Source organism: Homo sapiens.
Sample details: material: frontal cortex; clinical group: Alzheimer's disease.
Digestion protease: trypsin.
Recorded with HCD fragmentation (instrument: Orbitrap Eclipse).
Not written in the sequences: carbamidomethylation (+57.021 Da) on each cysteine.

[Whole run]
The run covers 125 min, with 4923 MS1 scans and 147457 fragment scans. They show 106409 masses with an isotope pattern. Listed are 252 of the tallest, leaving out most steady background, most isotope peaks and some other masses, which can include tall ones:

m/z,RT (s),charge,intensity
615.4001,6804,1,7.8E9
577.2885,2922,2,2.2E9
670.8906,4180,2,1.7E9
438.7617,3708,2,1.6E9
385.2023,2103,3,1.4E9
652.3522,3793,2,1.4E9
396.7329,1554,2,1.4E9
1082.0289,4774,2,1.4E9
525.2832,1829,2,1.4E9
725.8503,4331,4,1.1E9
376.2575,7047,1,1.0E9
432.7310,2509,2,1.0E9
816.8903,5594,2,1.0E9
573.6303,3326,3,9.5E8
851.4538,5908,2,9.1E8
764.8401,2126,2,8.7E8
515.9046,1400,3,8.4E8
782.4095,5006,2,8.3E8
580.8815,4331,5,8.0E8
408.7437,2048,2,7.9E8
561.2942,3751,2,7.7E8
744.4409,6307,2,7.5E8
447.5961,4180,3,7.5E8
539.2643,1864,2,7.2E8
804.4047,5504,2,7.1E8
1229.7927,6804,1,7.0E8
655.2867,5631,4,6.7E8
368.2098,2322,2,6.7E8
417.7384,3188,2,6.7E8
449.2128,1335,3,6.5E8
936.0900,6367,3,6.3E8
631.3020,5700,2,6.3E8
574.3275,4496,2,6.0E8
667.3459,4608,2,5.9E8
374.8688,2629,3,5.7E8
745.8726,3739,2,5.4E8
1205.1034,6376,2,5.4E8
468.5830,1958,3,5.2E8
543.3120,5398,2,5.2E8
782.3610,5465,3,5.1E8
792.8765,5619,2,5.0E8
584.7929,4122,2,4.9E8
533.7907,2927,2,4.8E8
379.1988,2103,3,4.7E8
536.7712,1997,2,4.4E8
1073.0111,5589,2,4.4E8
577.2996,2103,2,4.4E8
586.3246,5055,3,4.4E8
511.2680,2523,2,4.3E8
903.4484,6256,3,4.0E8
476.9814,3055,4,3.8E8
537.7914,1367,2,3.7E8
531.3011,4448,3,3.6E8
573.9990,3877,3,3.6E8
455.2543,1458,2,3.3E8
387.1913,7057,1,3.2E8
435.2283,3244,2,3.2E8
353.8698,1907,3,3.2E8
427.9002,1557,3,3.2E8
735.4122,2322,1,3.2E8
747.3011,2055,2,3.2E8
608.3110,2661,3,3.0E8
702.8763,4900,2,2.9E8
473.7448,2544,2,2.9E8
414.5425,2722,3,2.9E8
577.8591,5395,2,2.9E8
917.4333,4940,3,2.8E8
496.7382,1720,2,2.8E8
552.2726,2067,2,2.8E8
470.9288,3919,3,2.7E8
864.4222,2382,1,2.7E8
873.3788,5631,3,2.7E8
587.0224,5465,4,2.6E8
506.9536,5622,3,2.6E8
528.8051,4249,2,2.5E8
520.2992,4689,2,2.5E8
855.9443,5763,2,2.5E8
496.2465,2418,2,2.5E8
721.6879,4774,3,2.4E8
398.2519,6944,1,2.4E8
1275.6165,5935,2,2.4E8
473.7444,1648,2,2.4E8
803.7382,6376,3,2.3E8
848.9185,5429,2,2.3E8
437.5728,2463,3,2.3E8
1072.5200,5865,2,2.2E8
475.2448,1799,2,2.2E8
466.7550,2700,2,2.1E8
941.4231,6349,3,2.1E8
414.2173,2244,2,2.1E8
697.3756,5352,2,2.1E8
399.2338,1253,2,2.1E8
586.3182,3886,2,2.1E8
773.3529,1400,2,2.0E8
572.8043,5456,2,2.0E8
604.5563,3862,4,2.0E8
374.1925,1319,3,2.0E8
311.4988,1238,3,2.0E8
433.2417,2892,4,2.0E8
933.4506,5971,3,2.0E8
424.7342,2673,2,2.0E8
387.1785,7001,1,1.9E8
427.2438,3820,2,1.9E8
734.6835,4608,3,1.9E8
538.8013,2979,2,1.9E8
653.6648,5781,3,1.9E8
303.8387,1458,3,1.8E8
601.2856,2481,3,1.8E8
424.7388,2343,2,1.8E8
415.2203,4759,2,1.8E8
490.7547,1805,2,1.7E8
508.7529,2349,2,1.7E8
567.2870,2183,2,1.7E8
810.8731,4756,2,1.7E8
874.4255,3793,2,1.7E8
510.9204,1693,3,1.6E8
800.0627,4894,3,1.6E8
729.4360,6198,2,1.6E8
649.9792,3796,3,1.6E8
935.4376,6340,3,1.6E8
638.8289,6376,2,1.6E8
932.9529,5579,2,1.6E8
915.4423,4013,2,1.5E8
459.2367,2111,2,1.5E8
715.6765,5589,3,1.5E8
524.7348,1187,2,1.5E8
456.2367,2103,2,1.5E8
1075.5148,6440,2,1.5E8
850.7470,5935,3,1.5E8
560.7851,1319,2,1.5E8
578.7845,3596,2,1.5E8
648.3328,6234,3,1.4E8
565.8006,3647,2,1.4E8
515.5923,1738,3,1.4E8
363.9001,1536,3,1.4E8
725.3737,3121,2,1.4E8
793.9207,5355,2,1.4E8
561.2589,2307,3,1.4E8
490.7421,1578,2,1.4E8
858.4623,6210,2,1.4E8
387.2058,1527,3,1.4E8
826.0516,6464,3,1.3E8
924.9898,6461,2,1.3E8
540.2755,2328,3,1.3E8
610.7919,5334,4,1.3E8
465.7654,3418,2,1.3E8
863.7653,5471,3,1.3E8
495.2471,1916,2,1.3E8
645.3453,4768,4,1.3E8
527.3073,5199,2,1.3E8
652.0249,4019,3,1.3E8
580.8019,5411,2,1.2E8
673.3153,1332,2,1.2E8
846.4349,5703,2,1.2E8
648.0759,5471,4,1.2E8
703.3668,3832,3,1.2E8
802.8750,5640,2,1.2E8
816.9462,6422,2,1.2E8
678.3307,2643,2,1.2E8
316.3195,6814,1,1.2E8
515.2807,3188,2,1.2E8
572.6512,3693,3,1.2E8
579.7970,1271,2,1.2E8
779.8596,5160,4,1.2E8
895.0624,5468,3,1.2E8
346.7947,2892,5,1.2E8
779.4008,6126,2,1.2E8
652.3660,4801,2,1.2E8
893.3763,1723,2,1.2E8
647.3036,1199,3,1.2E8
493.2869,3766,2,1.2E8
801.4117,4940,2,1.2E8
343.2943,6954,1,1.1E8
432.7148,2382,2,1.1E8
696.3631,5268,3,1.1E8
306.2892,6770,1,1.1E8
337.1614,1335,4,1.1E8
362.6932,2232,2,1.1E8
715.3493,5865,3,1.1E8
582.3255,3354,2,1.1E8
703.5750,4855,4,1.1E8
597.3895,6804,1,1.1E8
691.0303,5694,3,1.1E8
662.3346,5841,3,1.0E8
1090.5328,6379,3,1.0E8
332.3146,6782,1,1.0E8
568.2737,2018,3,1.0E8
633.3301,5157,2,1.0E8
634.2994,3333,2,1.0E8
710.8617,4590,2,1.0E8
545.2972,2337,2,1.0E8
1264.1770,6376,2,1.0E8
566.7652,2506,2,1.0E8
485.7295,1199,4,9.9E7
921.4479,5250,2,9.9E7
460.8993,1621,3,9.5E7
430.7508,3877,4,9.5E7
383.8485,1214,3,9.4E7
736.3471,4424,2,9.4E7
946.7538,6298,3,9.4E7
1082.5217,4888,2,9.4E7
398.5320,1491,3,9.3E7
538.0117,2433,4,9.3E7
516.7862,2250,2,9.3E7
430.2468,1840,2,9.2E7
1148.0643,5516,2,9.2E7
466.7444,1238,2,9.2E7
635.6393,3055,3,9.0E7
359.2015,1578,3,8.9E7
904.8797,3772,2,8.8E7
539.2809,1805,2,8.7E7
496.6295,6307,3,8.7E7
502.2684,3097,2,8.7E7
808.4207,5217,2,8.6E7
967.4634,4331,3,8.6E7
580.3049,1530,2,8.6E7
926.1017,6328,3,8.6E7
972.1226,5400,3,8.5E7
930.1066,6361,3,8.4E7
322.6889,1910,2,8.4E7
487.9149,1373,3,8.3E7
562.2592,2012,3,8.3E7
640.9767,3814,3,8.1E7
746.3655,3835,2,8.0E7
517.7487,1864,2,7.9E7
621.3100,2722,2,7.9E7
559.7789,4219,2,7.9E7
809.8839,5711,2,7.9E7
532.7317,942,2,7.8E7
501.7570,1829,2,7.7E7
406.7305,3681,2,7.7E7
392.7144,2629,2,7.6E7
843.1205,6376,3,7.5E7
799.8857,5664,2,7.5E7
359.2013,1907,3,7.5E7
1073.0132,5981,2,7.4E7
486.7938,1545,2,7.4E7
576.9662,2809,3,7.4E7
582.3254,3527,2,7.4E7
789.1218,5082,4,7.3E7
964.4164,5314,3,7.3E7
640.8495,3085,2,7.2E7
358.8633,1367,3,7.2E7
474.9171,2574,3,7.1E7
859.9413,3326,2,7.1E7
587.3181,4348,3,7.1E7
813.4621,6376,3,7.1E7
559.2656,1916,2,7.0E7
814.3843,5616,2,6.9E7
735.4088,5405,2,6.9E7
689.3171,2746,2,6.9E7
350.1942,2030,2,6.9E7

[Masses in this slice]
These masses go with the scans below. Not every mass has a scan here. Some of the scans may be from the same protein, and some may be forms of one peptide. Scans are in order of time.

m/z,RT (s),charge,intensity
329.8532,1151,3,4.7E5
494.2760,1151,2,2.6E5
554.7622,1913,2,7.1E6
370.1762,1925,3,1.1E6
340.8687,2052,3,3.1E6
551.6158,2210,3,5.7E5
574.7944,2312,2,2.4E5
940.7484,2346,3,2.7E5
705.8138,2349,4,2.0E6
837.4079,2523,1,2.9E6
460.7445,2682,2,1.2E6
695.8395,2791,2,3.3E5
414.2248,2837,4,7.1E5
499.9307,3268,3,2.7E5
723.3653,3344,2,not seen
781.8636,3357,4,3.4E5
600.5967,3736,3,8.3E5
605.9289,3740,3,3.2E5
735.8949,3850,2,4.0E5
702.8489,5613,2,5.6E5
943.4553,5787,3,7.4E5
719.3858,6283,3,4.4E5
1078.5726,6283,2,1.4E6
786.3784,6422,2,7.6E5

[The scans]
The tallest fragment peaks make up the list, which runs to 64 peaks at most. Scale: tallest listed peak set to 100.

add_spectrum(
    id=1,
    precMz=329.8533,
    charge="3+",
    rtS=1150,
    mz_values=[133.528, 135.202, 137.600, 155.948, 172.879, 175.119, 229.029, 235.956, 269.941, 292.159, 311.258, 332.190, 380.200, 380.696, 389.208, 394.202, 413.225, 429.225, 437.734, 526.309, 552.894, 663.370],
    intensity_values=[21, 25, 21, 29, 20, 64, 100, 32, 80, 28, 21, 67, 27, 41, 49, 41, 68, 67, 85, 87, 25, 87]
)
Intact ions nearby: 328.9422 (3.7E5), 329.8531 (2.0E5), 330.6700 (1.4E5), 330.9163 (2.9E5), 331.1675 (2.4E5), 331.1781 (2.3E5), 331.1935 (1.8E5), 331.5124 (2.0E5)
Suggested sequence: LPNHLTHR
Match confidence: 99%
Competing matches: nothing close
Assignments: 175.119 (y1); 292.159 (y7+++); 332.190 (y5++); 380.200 (y6-H2O++); 380.696 (y6-NH3++); 389.208 (y6++); 413.225 (y3); 429.225 (y7-NH3++); 437.734 (y7++); 526.309 (y4); 663.370 (y5)

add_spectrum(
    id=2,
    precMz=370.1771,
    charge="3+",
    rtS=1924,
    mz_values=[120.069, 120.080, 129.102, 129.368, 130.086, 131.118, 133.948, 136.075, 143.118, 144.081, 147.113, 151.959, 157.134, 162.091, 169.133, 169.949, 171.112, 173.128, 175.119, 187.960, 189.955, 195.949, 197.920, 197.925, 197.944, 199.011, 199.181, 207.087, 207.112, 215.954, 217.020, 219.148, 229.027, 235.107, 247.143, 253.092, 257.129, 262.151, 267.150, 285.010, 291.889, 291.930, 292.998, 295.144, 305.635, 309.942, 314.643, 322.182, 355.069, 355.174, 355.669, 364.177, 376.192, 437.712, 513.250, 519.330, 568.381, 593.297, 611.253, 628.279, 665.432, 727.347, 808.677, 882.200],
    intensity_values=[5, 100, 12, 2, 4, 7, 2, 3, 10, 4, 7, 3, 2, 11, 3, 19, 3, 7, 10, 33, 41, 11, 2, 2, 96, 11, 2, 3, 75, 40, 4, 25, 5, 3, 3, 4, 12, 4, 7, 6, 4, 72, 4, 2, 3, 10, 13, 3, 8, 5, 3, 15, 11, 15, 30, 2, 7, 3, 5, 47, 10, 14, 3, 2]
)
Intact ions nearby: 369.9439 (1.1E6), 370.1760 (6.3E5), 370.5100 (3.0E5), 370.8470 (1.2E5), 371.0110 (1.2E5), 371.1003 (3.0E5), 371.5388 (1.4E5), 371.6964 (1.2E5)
Suggested sequence: SFFVDHNSR
Match confidence: 99%
Competing matches: nothing close
Assignments: 120.080 (imm(F)); 175.119 (y1); 207.112 (a2); 219.148 (int FV-CO); 235.107 (b2); 247.143 (int FV); 253.092 (int DH); 257.129 (y4++); 262.151 (y2); 267.150 (int FF-CO); 295.144 (int FF); 305.635 (y5-H2O++); 314.643 (y5++); 355.174 (y6-H2O++); 364.177 (y6++); 376.192 (y3); 437.712 (y7++); 513.250 (y4); 611.253 (y5-NH3); 628.279 (y5); 727.347 (y6)

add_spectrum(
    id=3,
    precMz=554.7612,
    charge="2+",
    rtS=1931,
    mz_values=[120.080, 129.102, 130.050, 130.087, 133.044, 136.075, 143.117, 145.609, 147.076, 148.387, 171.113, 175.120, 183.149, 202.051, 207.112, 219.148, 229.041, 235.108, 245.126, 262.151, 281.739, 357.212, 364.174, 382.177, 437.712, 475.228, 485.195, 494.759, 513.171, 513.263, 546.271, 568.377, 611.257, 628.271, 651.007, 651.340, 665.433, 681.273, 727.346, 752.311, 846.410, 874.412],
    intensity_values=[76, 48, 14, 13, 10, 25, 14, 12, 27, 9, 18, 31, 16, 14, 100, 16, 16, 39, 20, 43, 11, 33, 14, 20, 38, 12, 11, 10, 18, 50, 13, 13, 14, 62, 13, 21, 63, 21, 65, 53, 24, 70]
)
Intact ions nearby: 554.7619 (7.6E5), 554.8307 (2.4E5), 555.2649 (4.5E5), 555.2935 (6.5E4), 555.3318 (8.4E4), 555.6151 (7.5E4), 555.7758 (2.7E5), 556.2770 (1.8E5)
The same neutral mass as scan 2, at another charge and at about the same time. Shared peaks include scan 2's b2, y1, y2, y4, y5, y6, y6++ and y7++.
Suggested sequence: SFFVDHNSR
Match confidence: 99%
Competing matches: nothing close
Assignments: 120.080 (imm(F)); 175.120 (y1); 207.112 (a2); 235.108 (b2); 245.126 (y2-NH3); 262.151 (y2); 364.174 (y6++); 382.177 (b3); 437.712 (y7++); 513.263 (y4); 611.257 (y5-NH3); 628.271 (y5); 727.346 (y6); 874.412 (y7)

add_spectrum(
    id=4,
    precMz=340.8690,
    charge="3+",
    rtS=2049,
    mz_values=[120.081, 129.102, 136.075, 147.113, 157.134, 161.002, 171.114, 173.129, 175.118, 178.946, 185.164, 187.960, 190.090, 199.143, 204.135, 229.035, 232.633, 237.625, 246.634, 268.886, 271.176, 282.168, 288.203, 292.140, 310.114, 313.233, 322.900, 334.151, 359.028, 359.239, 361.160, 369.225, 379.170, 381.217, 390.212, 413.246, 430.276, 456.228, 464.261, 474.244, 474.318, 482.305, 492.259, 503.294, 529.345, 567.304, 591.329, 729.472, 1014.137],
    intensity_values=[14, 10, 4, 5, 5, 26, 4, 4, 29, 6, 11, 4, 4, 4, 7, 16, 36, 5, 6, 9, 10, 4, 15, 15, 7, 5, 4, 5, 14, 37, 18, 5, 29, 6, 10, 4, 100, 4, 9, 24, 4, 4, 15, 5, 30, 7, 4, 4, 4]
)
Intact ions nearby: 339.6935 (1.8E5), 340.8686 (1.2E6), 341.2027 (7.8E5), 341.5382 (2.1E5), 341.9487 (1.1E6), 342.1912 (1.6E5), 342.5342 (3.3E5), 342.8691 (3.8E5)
Suggested sequence: PGHSLVAAIR
Match confidence: 99%
Competing matches: nothing close
Assignments: 171.114 (int VA); 175.118 (y1); 190.090 (b4++); 237.625 (b5-H2O++); 246.634 (b5++); 271.176 (y2-NH3); 288.203 (y2); 292.140 (b3); 359.239 (y3); 361.160 (b4-H2O); 379.170 (b4); 413.246 (y4-NH3); 430.276 (y4); 464.261 (a5); 474.244 (b5-H2O); 492.259 (b5); 529.345 (y5); 591.329 (b6); 729.472 (y7)

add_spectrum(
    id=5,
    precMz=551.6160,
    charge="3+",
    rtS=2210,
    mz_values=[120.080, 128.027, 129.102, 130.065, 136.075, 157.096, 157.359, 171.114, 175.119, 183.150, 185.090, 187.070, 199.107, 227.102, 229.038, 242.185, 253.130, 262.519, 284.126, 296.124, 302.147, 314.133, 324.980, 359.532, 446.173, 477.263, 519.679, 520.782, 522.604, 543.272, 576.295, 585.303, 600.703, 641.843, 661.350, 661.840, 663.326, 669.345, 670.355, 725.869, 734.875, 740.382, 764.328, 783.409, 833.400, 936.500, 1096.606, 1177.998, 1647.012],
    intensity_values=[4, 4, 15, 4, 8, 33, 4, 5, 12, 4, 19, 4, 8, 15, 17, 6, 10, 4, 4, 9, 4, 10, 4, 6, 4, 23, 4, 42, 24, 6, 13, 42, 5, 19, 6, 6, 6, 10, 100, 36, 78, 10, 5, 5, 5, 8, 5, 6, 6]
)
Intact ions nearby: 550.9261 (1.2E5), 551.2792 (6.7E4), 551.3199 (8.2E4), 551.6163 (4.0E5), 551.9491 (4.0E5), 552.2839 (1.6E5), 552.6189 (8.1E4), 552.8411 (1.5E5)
Suggested sequence: SPEGLESPVAGPSNRR
Match confidence: 99%
Competing matches: nothing close
Assignments: 157.096 (a2); 171.114 (int GL); 175.119 (y1); 185.090 (b2); 187.070 (int EG); 199.107 (int PE-CO); 227.102 (int PE); 296.124 (b3-H2O); 314.133 (b3); 477.263 (y9++); 520.782 (y10++); 522.604 (y15+++); 576.295 (y11-H2O++); 585.303 (y11++); 641.843 (y12++); 661.350 (y13-H2O++); 661.840 (y13-NH3++); 669.345 (y6-NH3); 670.355 (y13++); 725.869 (y14-H2O++); 734.875 (y14++); 740.382 (y7-NH3); 783.409 (y15++); 936.500 (y9-NH3)

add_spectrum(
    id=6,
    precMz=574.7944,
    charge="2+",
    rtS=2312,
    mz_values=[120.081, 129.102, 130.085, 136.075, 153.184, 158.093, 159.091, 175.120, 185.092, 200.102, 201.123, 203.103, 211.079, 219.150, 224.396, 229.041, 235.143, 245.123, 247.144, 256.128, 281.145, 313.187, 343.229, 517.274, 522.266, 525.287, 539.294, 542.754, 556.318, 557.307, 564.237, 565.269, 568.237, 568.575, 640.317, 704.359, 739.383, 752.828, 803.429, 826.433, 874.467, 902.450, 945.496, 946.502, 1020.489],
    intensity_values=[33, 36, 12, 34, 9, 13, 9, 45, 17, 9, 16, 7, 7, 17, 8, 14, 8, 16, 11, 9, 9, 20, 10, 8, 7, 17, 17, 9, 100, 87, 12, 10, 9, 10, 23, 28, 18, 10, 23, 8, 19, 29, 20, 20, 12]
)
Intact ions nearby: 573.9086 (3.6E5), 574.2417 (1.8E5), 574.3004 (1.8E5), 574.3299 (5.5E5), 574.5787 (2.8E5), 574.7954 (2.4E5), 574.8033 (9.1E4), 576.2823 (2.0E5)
Suggested sequence: VFYVDHVNR
Match confidence: 99%
Competing matches: nothing close
Assignments: 120.081 (imm(F)); 136.075 (imm(Y)); 158.093 (y1-NH3); 175.120 (y1); 219.150 (a2); 247.144 (b2); 525.287 (y4); 640.317 (y5); 739.383 (y6); 902.450 (y7)
Likely interfering peptide: TTAAVEETIGR (2+), giving 203.103 (b2); 704.359 (y6); 803.429 (y7); 874.467 (y8); 945.496 (y9)

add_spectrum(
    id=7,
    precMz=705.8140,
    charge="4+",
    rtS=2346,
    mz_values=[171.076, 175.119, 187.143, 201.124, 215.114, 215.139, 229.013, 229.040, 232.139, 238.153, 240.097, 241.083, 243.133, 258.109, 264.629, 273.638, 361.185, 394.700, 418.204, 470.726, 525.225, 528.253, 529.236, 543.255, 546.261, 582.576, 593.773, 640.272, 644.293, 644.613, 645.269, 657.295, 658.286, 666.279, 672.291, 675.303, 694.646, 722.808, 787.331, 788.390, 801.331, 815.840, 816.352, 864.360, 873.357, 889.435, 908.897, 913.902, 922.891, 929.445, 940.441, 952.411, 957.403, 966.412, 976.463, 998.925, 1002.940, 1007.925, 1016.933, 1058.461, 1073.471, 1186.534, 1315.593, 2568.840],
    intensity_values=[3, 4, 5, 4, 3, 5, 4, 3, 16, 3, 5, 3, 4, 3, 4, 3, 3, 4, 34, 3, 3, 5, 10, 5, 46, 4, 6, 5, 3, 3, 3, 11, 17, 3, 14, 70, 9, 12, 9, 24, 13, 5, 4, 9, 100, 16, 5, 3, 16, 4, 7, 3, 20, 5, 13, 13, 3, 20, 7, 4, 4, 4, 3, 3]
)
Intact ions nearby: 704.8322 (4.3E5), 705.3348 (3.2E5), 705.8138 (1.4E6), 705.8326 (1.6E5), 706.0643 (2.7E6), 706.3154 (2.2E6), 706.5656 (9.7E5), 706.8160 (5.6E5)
Suggested sequence: AGREEEEKEQEEEGDVSTLEQGEGR
Match confidence: 99%
Competing matches: nothing close
Assignments: 175.119 (y1); 187.143 (int TL-CO); 215.114 (y2-NH3); 215.139 (int TL); 232.139 (y2); 240.097 (int EQ-H2O); 243.133 (int LE); 258.109 (int EQ); 264.629 (y5-H2O++); 273.638 (y5++); 361.185 (y3); 394.700 (y7++); 418.204 (y4); 525.225 (b13+++); 528.253 (y5-H2O); 529.236 (y5-NH3); 543.255 (b5); 546.261 (y5); 582.576 (b15+++); 593.773 (b10++); 644.613 (b17+++); 657.295 (y6-H2O); 658.286 (b11++); 672.291 (b6); 675.303 (y6); 722.808 (b12++); 787.331 (b13++); 788.390 (y7); 801.331 (b7); 815.840 (b14++); 864.360 (b15-H2O++); 873.357 (b15++); 889.435 (y8); 913.902 (b16-H2O++); 922.891 (b16++); 929.445 (b8); 957.403 (b17-H2O++); 966.412 (b17++); 976.463 (y9); 1007.925 (b18-H2O++); 1016.933 (b18++); 1058.461 (b9); 1073.471 (b19++); 1186.534 (b10); 1315.593 (b11)

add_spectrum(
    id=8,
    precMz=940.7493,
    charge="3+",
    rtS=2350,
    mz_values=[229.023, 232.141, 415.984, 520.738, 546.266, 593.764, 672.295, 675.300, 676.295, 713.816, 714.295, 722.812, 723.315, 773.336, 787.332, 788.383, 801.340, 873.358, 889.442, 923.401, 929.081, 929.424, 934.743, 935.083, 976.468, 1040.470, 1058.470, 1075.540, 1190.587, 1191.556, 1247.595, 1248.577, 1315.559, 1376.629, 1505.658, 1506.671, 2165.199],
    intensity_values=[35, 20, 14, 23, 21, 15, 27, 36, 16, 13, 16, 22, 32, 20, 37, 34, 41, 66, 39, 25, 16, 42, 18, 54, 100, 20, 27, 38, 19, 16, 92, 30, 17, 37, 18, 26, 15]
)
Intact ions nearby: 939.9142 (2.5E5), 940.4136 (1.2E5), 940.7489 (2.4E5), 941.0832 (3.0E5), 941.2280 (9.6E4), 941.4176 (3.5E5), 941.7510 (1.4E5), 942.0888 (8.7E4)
Same neutral mass as scan 7, in a different charge state and at about the same time. The peaks in common include that scan's b13++, b15++, y2, y5, y6, y7, y8 and y9.
Suggested sequence: AGREEEEKEQEEEGDVSTLEQGEGR
Match confidence: 99%
Competing matches: nothing close
Assignments: 232.141 (y2); 520.738 (b9-H2O++); 546.266 (y5); 593.764 (b10++); 672.295 (b6); 675.300 (y6); 713.816 (b12-H2O++); 714.295 (b12-NH3++); 722.812 (b12++); 723.315 (b12++ 13C); 787.332 (b13++); 788.383 (y7); 801.340 (b7); 873.358 (b15++); 889.442 (y8); 929.424 (b8); 934.743 (parent-H2O+++); 935.083 (parent-NH3+++); 976.468 (y9); 1040.470 (b9-H2O); 1058.470 (b9); 1075.540 (y10); 1190.587 (y11); 1247.595 (y12); 1315.559 (b11); 1376.629 (y13); 1505.658 (y14); 1506.671 (y14 13C)

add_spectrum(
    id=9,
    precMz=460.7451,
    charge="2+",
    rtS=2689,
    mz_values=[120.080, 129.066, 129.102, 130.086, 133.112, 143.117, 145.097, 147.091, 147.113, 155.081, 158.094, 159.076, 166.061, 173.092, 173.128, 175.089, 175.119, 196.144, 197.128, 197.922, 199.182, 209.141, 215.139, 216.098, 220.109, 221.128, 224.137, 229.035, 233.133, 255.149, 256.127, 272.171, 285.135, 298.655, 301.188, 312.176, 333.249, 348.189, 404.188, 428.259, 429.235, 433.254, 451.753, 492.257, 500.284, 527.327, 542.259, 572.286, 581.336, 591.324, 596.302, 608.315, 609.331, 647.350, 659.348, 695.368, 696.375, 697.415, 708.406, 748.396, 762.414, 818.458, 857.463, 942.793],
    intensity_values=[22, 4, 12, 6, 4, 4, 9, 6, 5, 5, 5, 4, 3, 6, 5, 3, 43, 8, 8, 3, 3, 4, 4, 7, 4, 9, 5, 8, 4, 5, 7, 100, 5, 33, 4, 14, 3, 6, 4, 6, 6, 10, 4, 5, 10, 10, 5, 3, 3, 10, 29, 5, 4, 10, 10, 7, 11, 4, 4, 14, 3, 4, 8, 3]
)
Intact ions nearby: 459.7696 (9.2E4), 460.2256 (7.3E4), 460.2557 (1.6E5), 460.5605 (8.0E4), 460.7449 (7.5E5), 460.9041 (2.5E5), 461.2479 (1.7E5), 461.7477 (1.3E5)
Suggested sequence: ATTFIDPR
Match confidence: 98%
Competing matches: nothing close
Assignments: 120.080 (imm(F)); 145.097 (a2); 155.081 (b2-H2O); 158.094 (y1-NH3); 173.092 (b2); 175.119 (y1); 255.149 (y2-NH3); 256.127 (b3-H2O); 272.171 (y2); 500.284 (y4); 647.350 (y5); 748.396 (y6)

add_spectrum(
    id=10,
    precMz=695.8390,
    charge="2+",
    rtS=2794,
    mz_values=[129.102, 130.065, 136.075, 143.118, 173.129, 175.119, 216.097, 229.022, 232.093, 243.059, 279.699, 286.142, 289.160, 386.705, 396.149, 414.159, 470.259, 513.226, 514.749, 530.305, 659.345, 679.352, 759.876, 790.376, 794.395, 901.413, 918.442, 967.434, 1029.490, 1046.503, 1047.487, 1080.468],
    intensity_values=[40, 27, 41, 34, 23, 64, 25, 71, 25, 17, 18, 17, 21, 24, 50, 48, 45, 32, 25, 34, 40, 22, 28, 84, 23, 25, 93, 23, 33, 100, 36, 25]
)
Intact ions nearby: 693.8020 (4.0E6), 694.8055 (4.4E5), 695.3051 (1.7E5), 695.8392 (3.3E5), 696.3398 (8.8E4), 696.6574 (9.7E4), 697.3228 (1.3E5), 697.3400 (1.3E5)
Suggested sequence: SGSIQQMEQLNR
Match confidence: 99%
Competing matches: nothing close
Assignments: 175.119 (y1); 232.093 (b3); 289.160 (y2); 514.749 (y8-H2O++); 530.305 (y4); 659.345 (y5); 790.376 (y6); 901.413 (y7-NH3); 918.442 (y7); 1029.490 (y8-NH3); 1046.503 (y8)

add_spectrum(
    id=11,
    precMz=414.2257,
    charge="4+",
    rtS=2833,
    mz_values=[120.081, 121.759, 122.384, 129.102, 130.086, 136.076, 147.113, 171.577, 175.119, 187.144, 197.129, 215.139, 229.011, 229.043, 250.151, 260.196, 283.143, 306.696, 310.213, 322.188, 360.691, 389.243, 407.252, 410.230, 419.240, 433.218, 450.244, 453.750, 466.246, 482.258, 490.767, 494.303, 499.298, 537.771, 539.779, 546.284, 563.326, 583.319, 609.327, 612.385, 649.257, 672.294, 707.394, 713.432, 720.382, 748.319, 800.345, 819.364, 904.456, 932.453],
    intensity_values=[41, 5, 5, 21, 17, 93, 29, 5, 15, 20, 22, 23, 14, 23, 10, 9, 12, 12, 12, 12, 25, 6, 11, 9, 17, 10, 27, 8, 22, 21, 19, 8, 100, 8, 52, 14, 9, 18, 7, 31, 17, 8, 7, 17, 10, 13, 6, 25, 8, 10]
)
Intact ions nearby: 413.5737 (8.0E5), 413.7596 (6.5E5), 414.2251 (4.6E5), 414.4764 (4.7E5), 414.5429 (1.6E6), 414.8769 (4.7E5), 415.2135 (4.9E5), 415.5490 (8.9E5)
Suggested sequence: RLPTDHVSGQLQFR
Match confidence: 99%
Competing matches: nothing close
Assignments: 120.081 (imm(F)); 175.119 (y1); 322.188 (y2); 360.691 (b6++); 410.230 (b7++); 433.218 (y3-NH3); 450.244 (y3); 453.750 (b8++); 482.258 (b9++); 537.771 (b10-NH3++); 546.284 (b10++); 563.326 (y4); 583.319 (b5); 720.382 (b6)

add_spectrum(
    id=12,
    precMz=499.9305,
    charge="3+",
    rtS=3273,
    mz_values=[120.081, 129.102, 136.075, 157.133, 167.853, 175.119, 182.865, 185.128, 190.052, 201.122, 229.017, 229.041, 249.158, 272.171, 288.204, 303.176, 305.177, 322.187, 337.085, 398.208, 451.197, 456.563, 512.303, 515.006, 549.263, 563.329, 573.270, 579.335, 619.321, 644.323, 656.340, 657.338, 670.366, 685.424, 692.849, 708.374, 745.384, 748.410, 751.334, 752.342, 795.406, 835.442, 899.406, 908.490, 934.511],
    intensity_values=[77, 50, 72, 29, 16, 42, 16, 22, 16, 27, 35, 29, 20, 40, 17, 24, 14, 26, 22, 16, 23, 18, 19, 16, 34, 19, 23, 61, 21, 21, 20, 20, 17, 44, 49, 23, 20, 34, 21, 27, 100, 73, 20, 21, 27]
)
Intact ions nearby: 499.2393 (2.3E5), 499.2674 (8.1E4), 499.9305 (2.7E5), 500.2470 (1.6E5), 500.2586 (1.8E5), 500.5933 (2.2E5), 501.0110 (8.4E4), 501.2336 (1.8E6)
Against scan 11, the neutral mass is about 156.10 Da lighter. Recurring here: that scan's y1, y2 and y4.
Suggested sequence: LPTDHVSGQLQFR
Match confidence: 99%
Competing matches: nothing close
Assignments: 120.081 (imm(F)); 175.119 (y1); 322.187 (y2); 451.197 (int PTDH); 563.329 (y4); 644.323 (y11++); 692.849 (y12++); 748.410 (y6); 835.442 (y7); 934.511 (y8)

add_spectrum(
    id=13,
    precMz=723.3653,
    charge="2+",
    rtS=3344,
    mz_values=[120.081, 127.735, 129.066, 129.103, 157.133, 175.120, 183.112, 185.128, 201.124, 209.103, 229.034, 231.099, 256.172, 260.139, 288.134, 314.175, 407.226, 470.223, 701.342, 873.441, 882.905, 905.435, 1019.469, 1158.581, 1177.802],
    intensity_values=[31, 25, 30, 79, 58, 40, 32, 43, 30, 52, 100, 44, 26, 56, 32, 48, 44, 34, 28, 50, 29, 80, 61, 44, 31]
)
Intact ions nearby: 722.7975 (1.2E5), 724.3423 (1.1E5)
Suggested sequence: AIEINPDSAQPYK
Match confidence: 90%
Competing matches: nothing close
Assignments: 129.103 (y1-H2O); 157.133 (a2); 185.128 (b2); 314.175 (b3); 407.226 (y3); 905.435 (y8); 1019.469 (y9)

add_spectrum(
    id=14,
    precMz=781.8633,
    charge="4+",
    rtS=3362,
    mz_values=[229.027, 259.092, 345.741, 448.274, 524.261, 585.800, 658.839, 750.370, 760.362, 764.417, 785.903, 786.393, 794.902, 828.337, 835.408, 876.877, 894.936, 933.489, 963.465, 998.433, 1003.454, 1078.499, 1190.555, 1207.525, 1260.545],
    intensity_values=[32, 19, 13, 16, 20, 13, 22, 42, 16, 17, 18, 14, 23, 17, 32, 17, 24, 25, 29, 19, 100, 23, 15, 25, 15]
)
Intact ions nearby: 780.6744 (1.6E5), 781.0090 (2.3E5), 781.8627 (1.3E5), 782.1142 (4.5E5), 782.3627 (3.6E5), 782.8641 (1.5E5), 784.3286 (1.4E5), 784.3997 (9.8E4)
Suggested sequence: IHTLLHSMPSAQGGSAAEEEDGAEEESTLK
Match confidence: 90%
Competing matches: nothing close
Assignments: 259.092 (int EE); 448.274 (y4); 585.800 (b11-H2O++); 658.839 (b12++); 750.370 (b15-H2O++); 785.903 (b16-H2O++); 786.393 (b16-NH3++); 794.902 (b16++); 835.408 (y7); 894.936 (b18++); 933.489 (b8); 963.465 (y9); 1078.499 (y10); 1207.525 (y11)

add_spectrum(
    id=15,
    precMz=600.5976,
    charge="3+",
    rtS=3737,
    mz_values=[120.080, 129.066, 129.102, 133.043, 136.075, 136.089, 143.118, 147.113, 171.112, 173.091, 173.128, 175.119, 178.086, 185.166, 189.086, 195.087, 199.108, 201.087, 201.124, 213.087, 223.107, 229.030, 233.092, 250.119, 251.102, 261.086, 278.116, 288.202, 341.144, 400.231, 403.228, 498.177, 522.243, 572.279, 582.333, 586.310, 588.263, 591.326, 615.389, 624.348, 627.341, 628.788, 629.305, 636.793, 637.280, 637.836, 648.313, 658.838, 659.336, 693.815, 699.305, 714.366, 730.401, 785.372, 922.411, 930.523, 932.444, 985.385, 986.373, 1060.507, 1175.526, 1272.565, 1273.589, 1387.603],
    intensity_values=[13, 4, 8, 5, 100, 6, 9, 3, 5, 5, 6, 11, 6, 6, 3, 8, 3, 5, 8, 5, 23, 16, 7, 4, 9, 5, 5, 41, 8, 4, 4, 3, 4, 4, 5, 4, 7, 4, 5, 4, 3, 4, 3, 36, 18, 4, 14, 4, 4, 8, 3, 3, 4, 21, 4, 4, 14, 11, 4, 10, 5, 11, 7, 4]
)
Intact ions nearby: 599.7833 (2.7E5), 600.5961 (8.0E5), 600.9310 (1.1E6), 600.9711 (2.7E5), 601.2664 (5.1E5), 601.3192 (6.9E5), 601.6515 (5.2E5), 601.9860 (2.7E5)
Suggested sequence: YSYNPDQFHNMDLR
Match confidence: 99%
Competing matches: nothing close
Assignments: 120.080 (imm(F)); 136.075 (imm(Y)); 175.119 (y1); 213.087 (int PD); 223.107 (a2); 233.092 (b2-H2O); 250.119 (int YN-CO); 251.102 (b2); 278.116 (int YN); 288.202 (y2); 341.144 (int PDQ); 403.228 (y3); 498.177 (int HNMD); 522.243 (y8-NH3++); 588.263 (y9++); 636.793 (y10++); 648.313 (y5); 693.815 (y11++); 785.372 (y6); 932.444 (y7); 1060.507 (y8); 1175.526 (y9); 1272.565 (y10)

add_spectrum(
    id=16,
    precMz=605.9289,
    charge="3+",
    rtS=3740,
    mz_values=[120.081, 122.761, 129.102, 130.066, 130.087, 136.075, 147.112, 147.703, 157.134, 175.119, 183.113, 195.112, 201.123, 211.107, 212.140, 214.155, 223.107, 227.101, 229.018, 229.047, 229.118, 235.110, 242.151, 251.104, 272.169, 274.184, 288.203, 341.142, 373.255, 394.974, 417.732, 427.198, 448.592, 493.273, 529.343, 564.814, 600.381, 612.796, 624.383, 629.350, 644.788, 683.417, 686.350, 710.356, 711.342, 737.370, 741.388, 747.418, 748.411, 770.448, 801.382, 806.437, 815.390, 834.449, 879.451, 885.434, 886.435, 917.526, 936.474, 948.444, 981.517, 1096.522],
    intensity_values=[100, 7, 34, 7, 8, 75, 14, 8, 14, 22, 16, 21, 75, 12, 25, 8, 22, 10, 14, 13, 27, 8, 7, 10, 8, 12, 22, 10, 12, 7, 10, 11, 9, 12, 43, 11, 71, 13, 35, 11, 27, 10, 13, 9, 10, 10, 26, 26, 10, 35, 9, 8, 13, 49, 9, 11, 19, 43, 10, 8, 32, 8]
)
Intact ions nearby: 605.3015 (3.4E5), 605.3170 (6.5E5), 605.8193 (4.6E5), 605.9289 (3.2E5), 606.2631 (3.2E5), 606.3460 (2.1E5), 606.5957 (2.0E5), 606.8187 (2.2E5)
Compared with scan 15, the neutral mass is about 15.99 Da heavier. Shared peaks include that scan's b2, y1 and y2. Moved by the same mass, divided by the ion's charge: scan 15's y6 to 801.382, y7 to 948.444, y10++ to 644.788.
Suggested sequence: YSYNPDQFHNM[Oxidation]DLR
Match confidence: 90%
Competing matches: nothing close
Assignments: 120.081 (imm(F)); 136.075 (imm(Y)); 175.119 (y1); 223.107 (a2); 251.104 (b2); 288.203 (y2); 612.796 (y10-CH4SO++); 644.788 (y10++); 737.370 (y6-CH4SO); 801.382 (y6); 948.444 (y7)
Likely interfering peptide: EVFSM[Oxidation]AGVVVR (2+), giving 229.118 (b2); 373.255 (y3); 600.381 (y6); 747.418 (y7); 834.449 (y8); 981.517 (y9)

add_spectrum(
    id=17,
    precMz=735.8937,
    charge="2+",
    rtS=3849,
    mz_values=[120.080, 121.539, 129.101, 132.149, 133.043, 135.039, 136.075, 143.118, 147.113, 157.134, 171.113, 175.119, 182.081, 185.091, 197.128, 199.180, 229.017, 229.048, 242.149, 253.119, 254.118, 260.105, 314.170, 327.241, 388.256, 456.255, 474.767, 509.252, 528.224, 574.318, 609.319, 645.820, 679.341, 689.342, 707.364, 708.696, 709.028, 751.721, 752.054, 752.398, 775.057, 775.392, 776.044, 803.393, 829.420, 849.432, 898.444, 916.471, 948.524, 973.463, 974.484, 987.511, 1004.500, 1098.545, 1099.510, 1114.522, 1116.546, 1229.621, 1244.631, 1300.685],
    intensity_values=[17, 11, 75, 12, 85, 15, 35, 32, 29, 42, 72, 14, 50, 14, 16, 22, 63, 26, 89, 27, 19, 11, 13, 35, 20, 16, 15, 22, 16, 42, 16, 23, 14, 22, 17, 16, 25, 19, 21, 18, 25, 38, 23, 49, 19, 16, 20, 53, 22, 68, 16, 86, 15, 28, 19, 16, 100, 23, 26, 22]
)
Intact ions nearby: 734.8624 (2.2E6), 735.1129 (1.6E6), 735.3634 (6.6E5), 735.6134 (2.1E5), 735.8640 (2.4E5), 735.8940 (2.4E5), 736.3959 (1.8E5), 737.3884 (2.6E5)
Suggested sequence: VAAIEALNDGELQK
Match confidence: 99%
Competing matches: nothing close
Assignments: 129.101 (y1-H2O); 143.118 (a2); 147.113 (y1); 171.113 (b2); 242.149 (b3); 314.170 (int AIE); 388.256 (y3); 574.318 (y5); 689.342 (y6); 803.393 (y7); 916.471 (y8); 987.511 (y9); 1098.545 (y10-H2O); 1099.510 (y10-NH3); 1116.546 (y10); 1229.621 (y11); 1300.685 (y12)

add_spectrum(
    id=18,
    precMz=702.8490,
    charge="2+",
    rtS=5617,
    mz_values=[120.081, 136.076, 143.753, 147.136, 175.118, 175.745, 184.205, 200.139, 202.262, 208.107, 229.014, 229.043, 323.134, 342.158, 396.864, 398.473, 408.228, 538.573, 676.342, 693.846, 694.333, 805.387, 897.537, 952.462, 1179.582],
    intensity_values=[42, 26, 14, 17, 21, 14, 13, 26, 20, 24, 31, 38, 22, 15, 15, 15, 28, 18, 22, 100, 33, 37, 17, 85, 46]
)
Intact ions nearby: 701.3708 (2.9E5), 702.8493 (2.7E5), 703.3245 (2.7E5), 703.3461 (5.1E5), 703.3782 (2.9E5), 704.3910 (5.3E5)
Suggested sequence: QPNIFEMLQER
Match confidence: 99%
Competing matches: nothing close
Assignments: 120.081 (imm(F)); 175.118 (y1); 208.107 (b2-H2O); 323.134 (b3-NH3); 676.342 (y5); 693.846 (parent-H2O++); 694.333 (parent-NH3++); 805.387 (y6); 952.462 (y7); 1179.582 (y9)

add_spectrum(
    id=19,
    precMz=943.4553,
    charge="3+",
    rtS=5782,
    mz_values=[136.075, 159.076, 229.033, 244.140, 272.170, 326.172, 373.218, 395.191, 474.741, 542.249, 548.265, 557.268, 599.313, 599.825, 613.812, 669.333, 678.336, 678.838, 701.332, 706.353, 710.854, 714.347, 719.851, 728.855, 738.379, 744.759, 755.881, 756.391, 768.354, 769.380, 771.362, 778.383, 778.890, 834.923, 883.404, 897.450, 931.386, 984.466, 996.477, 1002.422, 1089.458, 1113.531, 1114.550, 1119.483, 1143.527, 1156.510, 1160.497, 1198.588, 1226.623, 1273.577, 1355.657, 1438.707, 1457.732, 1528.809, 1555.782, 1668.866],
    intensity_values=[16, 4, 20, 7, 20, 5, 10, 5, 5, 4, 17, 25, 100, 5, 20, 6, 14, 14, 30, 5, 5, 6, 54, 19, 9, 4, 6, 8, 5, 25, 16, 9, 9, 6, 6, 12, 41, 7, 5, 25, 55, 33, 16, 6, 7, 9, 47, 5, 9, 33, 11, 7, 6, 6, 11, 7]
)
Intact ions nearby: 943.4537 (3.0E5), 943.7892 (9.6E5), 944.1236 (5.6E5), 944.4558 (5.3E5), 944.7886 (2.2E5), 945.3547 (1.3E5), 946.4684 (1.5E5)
Suggested sequence: SRPCSLPVSELETVIASACGDPETPR
Match confidence: 99%
Competing matches: nothing close
Assignments: 159.076 (int AS); 244.140 (b2); 272.170 (y2); 373.218 (y3); 548.265 (b10-H2O++); 557.268 (b10++); 599.313 (y5); 613.812 (b11++); 669.333 (b12-H2O++); 678.336 (b12++); 678.838 (b12++ 13C); 701.332 (b6); 714.347 (y6); 719.851 (b13-H2O++); 728.855 (b13++); 769.380 (b14-H2O++); 771.362 (y7); 778.383 (b14++); 778.890 (b14++ 13C); 834.923 (b15++); 897.450 (b8); 931.386 (y8); 1002.422 (y9); 1089.458 (y10); 1113.531 (b10); 1160.497 (y11); 1226.623 (b11); 1273.577 (y12); 1355.657 (b12); 1438.707 (b13-H2O); 1555.782 (b14); 1668.866 (b15)

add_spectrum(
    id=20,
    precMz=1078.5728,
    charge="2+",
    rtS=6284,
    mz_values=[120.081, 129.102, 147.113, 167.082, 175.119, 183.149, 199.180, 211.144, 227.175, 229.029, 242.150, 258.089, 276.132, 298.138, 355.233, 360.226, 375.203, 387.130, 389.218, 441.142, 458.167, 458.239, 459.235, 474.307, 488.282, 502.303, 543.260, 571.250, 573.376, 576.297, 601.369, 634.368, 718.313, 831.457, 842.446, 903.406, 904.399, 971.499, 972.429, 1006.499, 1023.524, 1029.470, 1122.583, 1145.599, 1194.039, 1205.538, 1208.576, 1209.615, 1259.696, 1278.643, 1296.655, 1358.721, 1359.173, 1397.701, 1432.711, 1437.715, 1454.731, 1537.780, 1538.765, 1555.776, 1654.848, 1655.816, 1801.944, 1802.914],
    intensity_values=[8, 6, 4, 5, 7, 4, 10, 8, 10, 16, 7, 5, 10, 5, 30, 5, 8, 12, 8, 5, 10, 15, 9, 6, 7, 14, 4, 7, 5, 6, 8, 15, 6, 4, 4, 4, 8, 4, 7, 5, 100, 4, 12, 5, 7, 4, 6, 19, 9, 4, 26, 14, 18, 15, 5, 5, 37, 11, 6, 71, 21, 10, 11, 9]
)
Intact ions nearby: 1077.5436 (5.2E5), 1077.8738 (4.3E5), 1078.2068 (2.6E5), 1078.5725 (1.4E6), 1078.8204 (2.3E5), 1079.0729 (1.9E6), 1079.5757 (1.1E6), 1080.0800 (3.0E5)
Suggested sequence: LLQFVTGTSSVPYEGFAALR
Match confidence: 99%
Competing matches: nothing close
Assignments: 120.081 (imm(F)); 175.119 (y1); 199.180 (a2); 227.175 (b2); 242.150 (int LQ); 276.132 (int QF); 355.233 (b3); 375.203 (int QFV); 389.218 (int LQF); 474.307 (a4); 502.303 (b4); 573.376 (a5); 601.369 (b5); 634.368 (y6); 1006.499 (y9-NH3); 1023.524 (y9); 1122.583 (y10); 1209.615 (y11); 1278.643 (y12-H2O); 1296.655 (y12); 1397.701 (y13); 1437.715 (y14-NH3); 1454.731 (y14); 1537.780 (y15-H2O); 1538.765 (y15-NH3); 1555.776 (y15); 1654.848 (y16)

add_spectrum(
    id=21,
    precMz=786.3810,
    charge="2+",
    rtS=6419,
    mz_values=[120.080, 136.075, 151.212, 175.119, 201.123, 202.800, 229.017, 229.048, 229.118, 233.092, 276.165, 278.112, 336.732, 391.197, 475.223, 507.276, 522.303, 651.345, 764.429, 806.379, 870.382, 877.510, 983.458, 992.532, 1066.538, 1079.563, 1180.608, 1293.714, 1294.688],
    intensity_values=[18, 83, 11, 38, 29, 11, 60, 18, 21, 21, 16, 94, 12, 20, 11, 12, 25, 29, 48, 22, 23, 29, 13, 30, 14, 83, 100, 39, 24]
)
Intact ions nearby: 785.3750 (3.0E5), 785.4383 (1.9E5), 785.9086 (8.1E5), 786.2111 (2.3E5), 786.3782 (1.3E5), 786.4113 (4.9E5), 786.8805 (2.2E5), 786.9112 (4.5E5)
Suggested sequence: DLVNFINM[Oxidation]FADTR
Match confidence: 99%
Competing matches: nothing close
Assignments: 120.080 (imm(F)); 175.119 (y1); 201.123 (a2); 229.118 (b2); 276.165 (y2); 391.197 (y3); 806.379 (y7-CH4SO); 870.382 (y7); 983.458 (y8); 1066.538 (y9-CH4SO)

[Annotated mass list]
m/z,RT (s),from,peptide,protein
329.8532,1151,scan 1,LPNHLTHR,HECW1
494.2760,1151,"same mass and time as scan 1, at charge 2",LPNHLTHR,HECW1
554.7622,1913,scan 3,SFFVDHNSR,HECW1
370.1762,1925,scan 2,SFFVDHNSR,HECW1
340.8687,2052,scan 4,PGHSLVAAIR,HECW1
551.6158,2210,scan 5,SPEGLESPVAGPSNRR,HECW1
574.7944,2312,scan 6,VFYVDHVNR,HECW1
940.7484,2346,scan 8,AGREEEEKEQEEEGDVSTLEQGEGR,HECW1
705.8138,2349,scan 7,AGREEEEKEQEEEGDVSTLEQGEGR,HECW1
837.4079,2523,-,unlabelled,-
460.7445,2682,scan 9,ATTFIDPR,HECW1
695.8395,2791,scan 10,SGSIQQMEQLNR,HECW1
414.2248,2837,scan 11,RLPTDHVSGQLQFR,HECW1
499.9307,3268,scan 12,LPTDHVSGQLQFR,HECW1
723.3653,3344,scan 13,AIEINPDSAQPYK,ST13 (or a close relative)
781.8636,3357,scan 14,IHTLLHSMPSAQGGSAAEEEDGAEEESTLK,HECW1
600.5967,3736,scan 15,YSYNPDQFHNMDLR,HECW1
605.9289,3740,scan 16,YSYNPDQFHNM[Oxidation]DLR,HECW1
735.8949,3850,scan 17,VAAIEALNDGELQK,ST13 (or a close relative)
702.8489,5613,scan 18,QPNIFEMLQER,HECW1
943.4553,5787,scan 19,SRPCSLPVSELETVIASACGDPETPR,HECW1
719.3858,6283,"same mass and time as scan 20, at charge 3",LLQFVTGTSSVPYEGFAALR,HECW1
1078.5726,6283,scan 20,LLQFVTGTSSVPYEGFAALR,HECW1
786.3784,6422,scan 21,DLVNFINM[Oxidation]FADTR,HECW1

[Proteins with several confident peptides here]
- Scans 1, 2, 3, 4, 5, 6, 7, 8, 9, 10, 11, 12, 14, 15, 16, 18, 19, 20 and 21: 16 peptides of E3 ubiquitin-protein ligase HECW1 (HECW1, Q76N89). These scans cover residues 41-54, 326-339, 497-521, 532-557, 563-592, 783-798, 845-853, 872-883, 1005-1017, 1034-1050, 1058-1065, 1094-1103, 1125-1135 and 1530-1549 of its 1606 residues.
- Scans 13 and 17: 2 peptides of Hsc70-interacting protein (ST13, P50502). These scans cover residues 119-132 and 174-186 of its 369 residues. Each could also come from a close relative.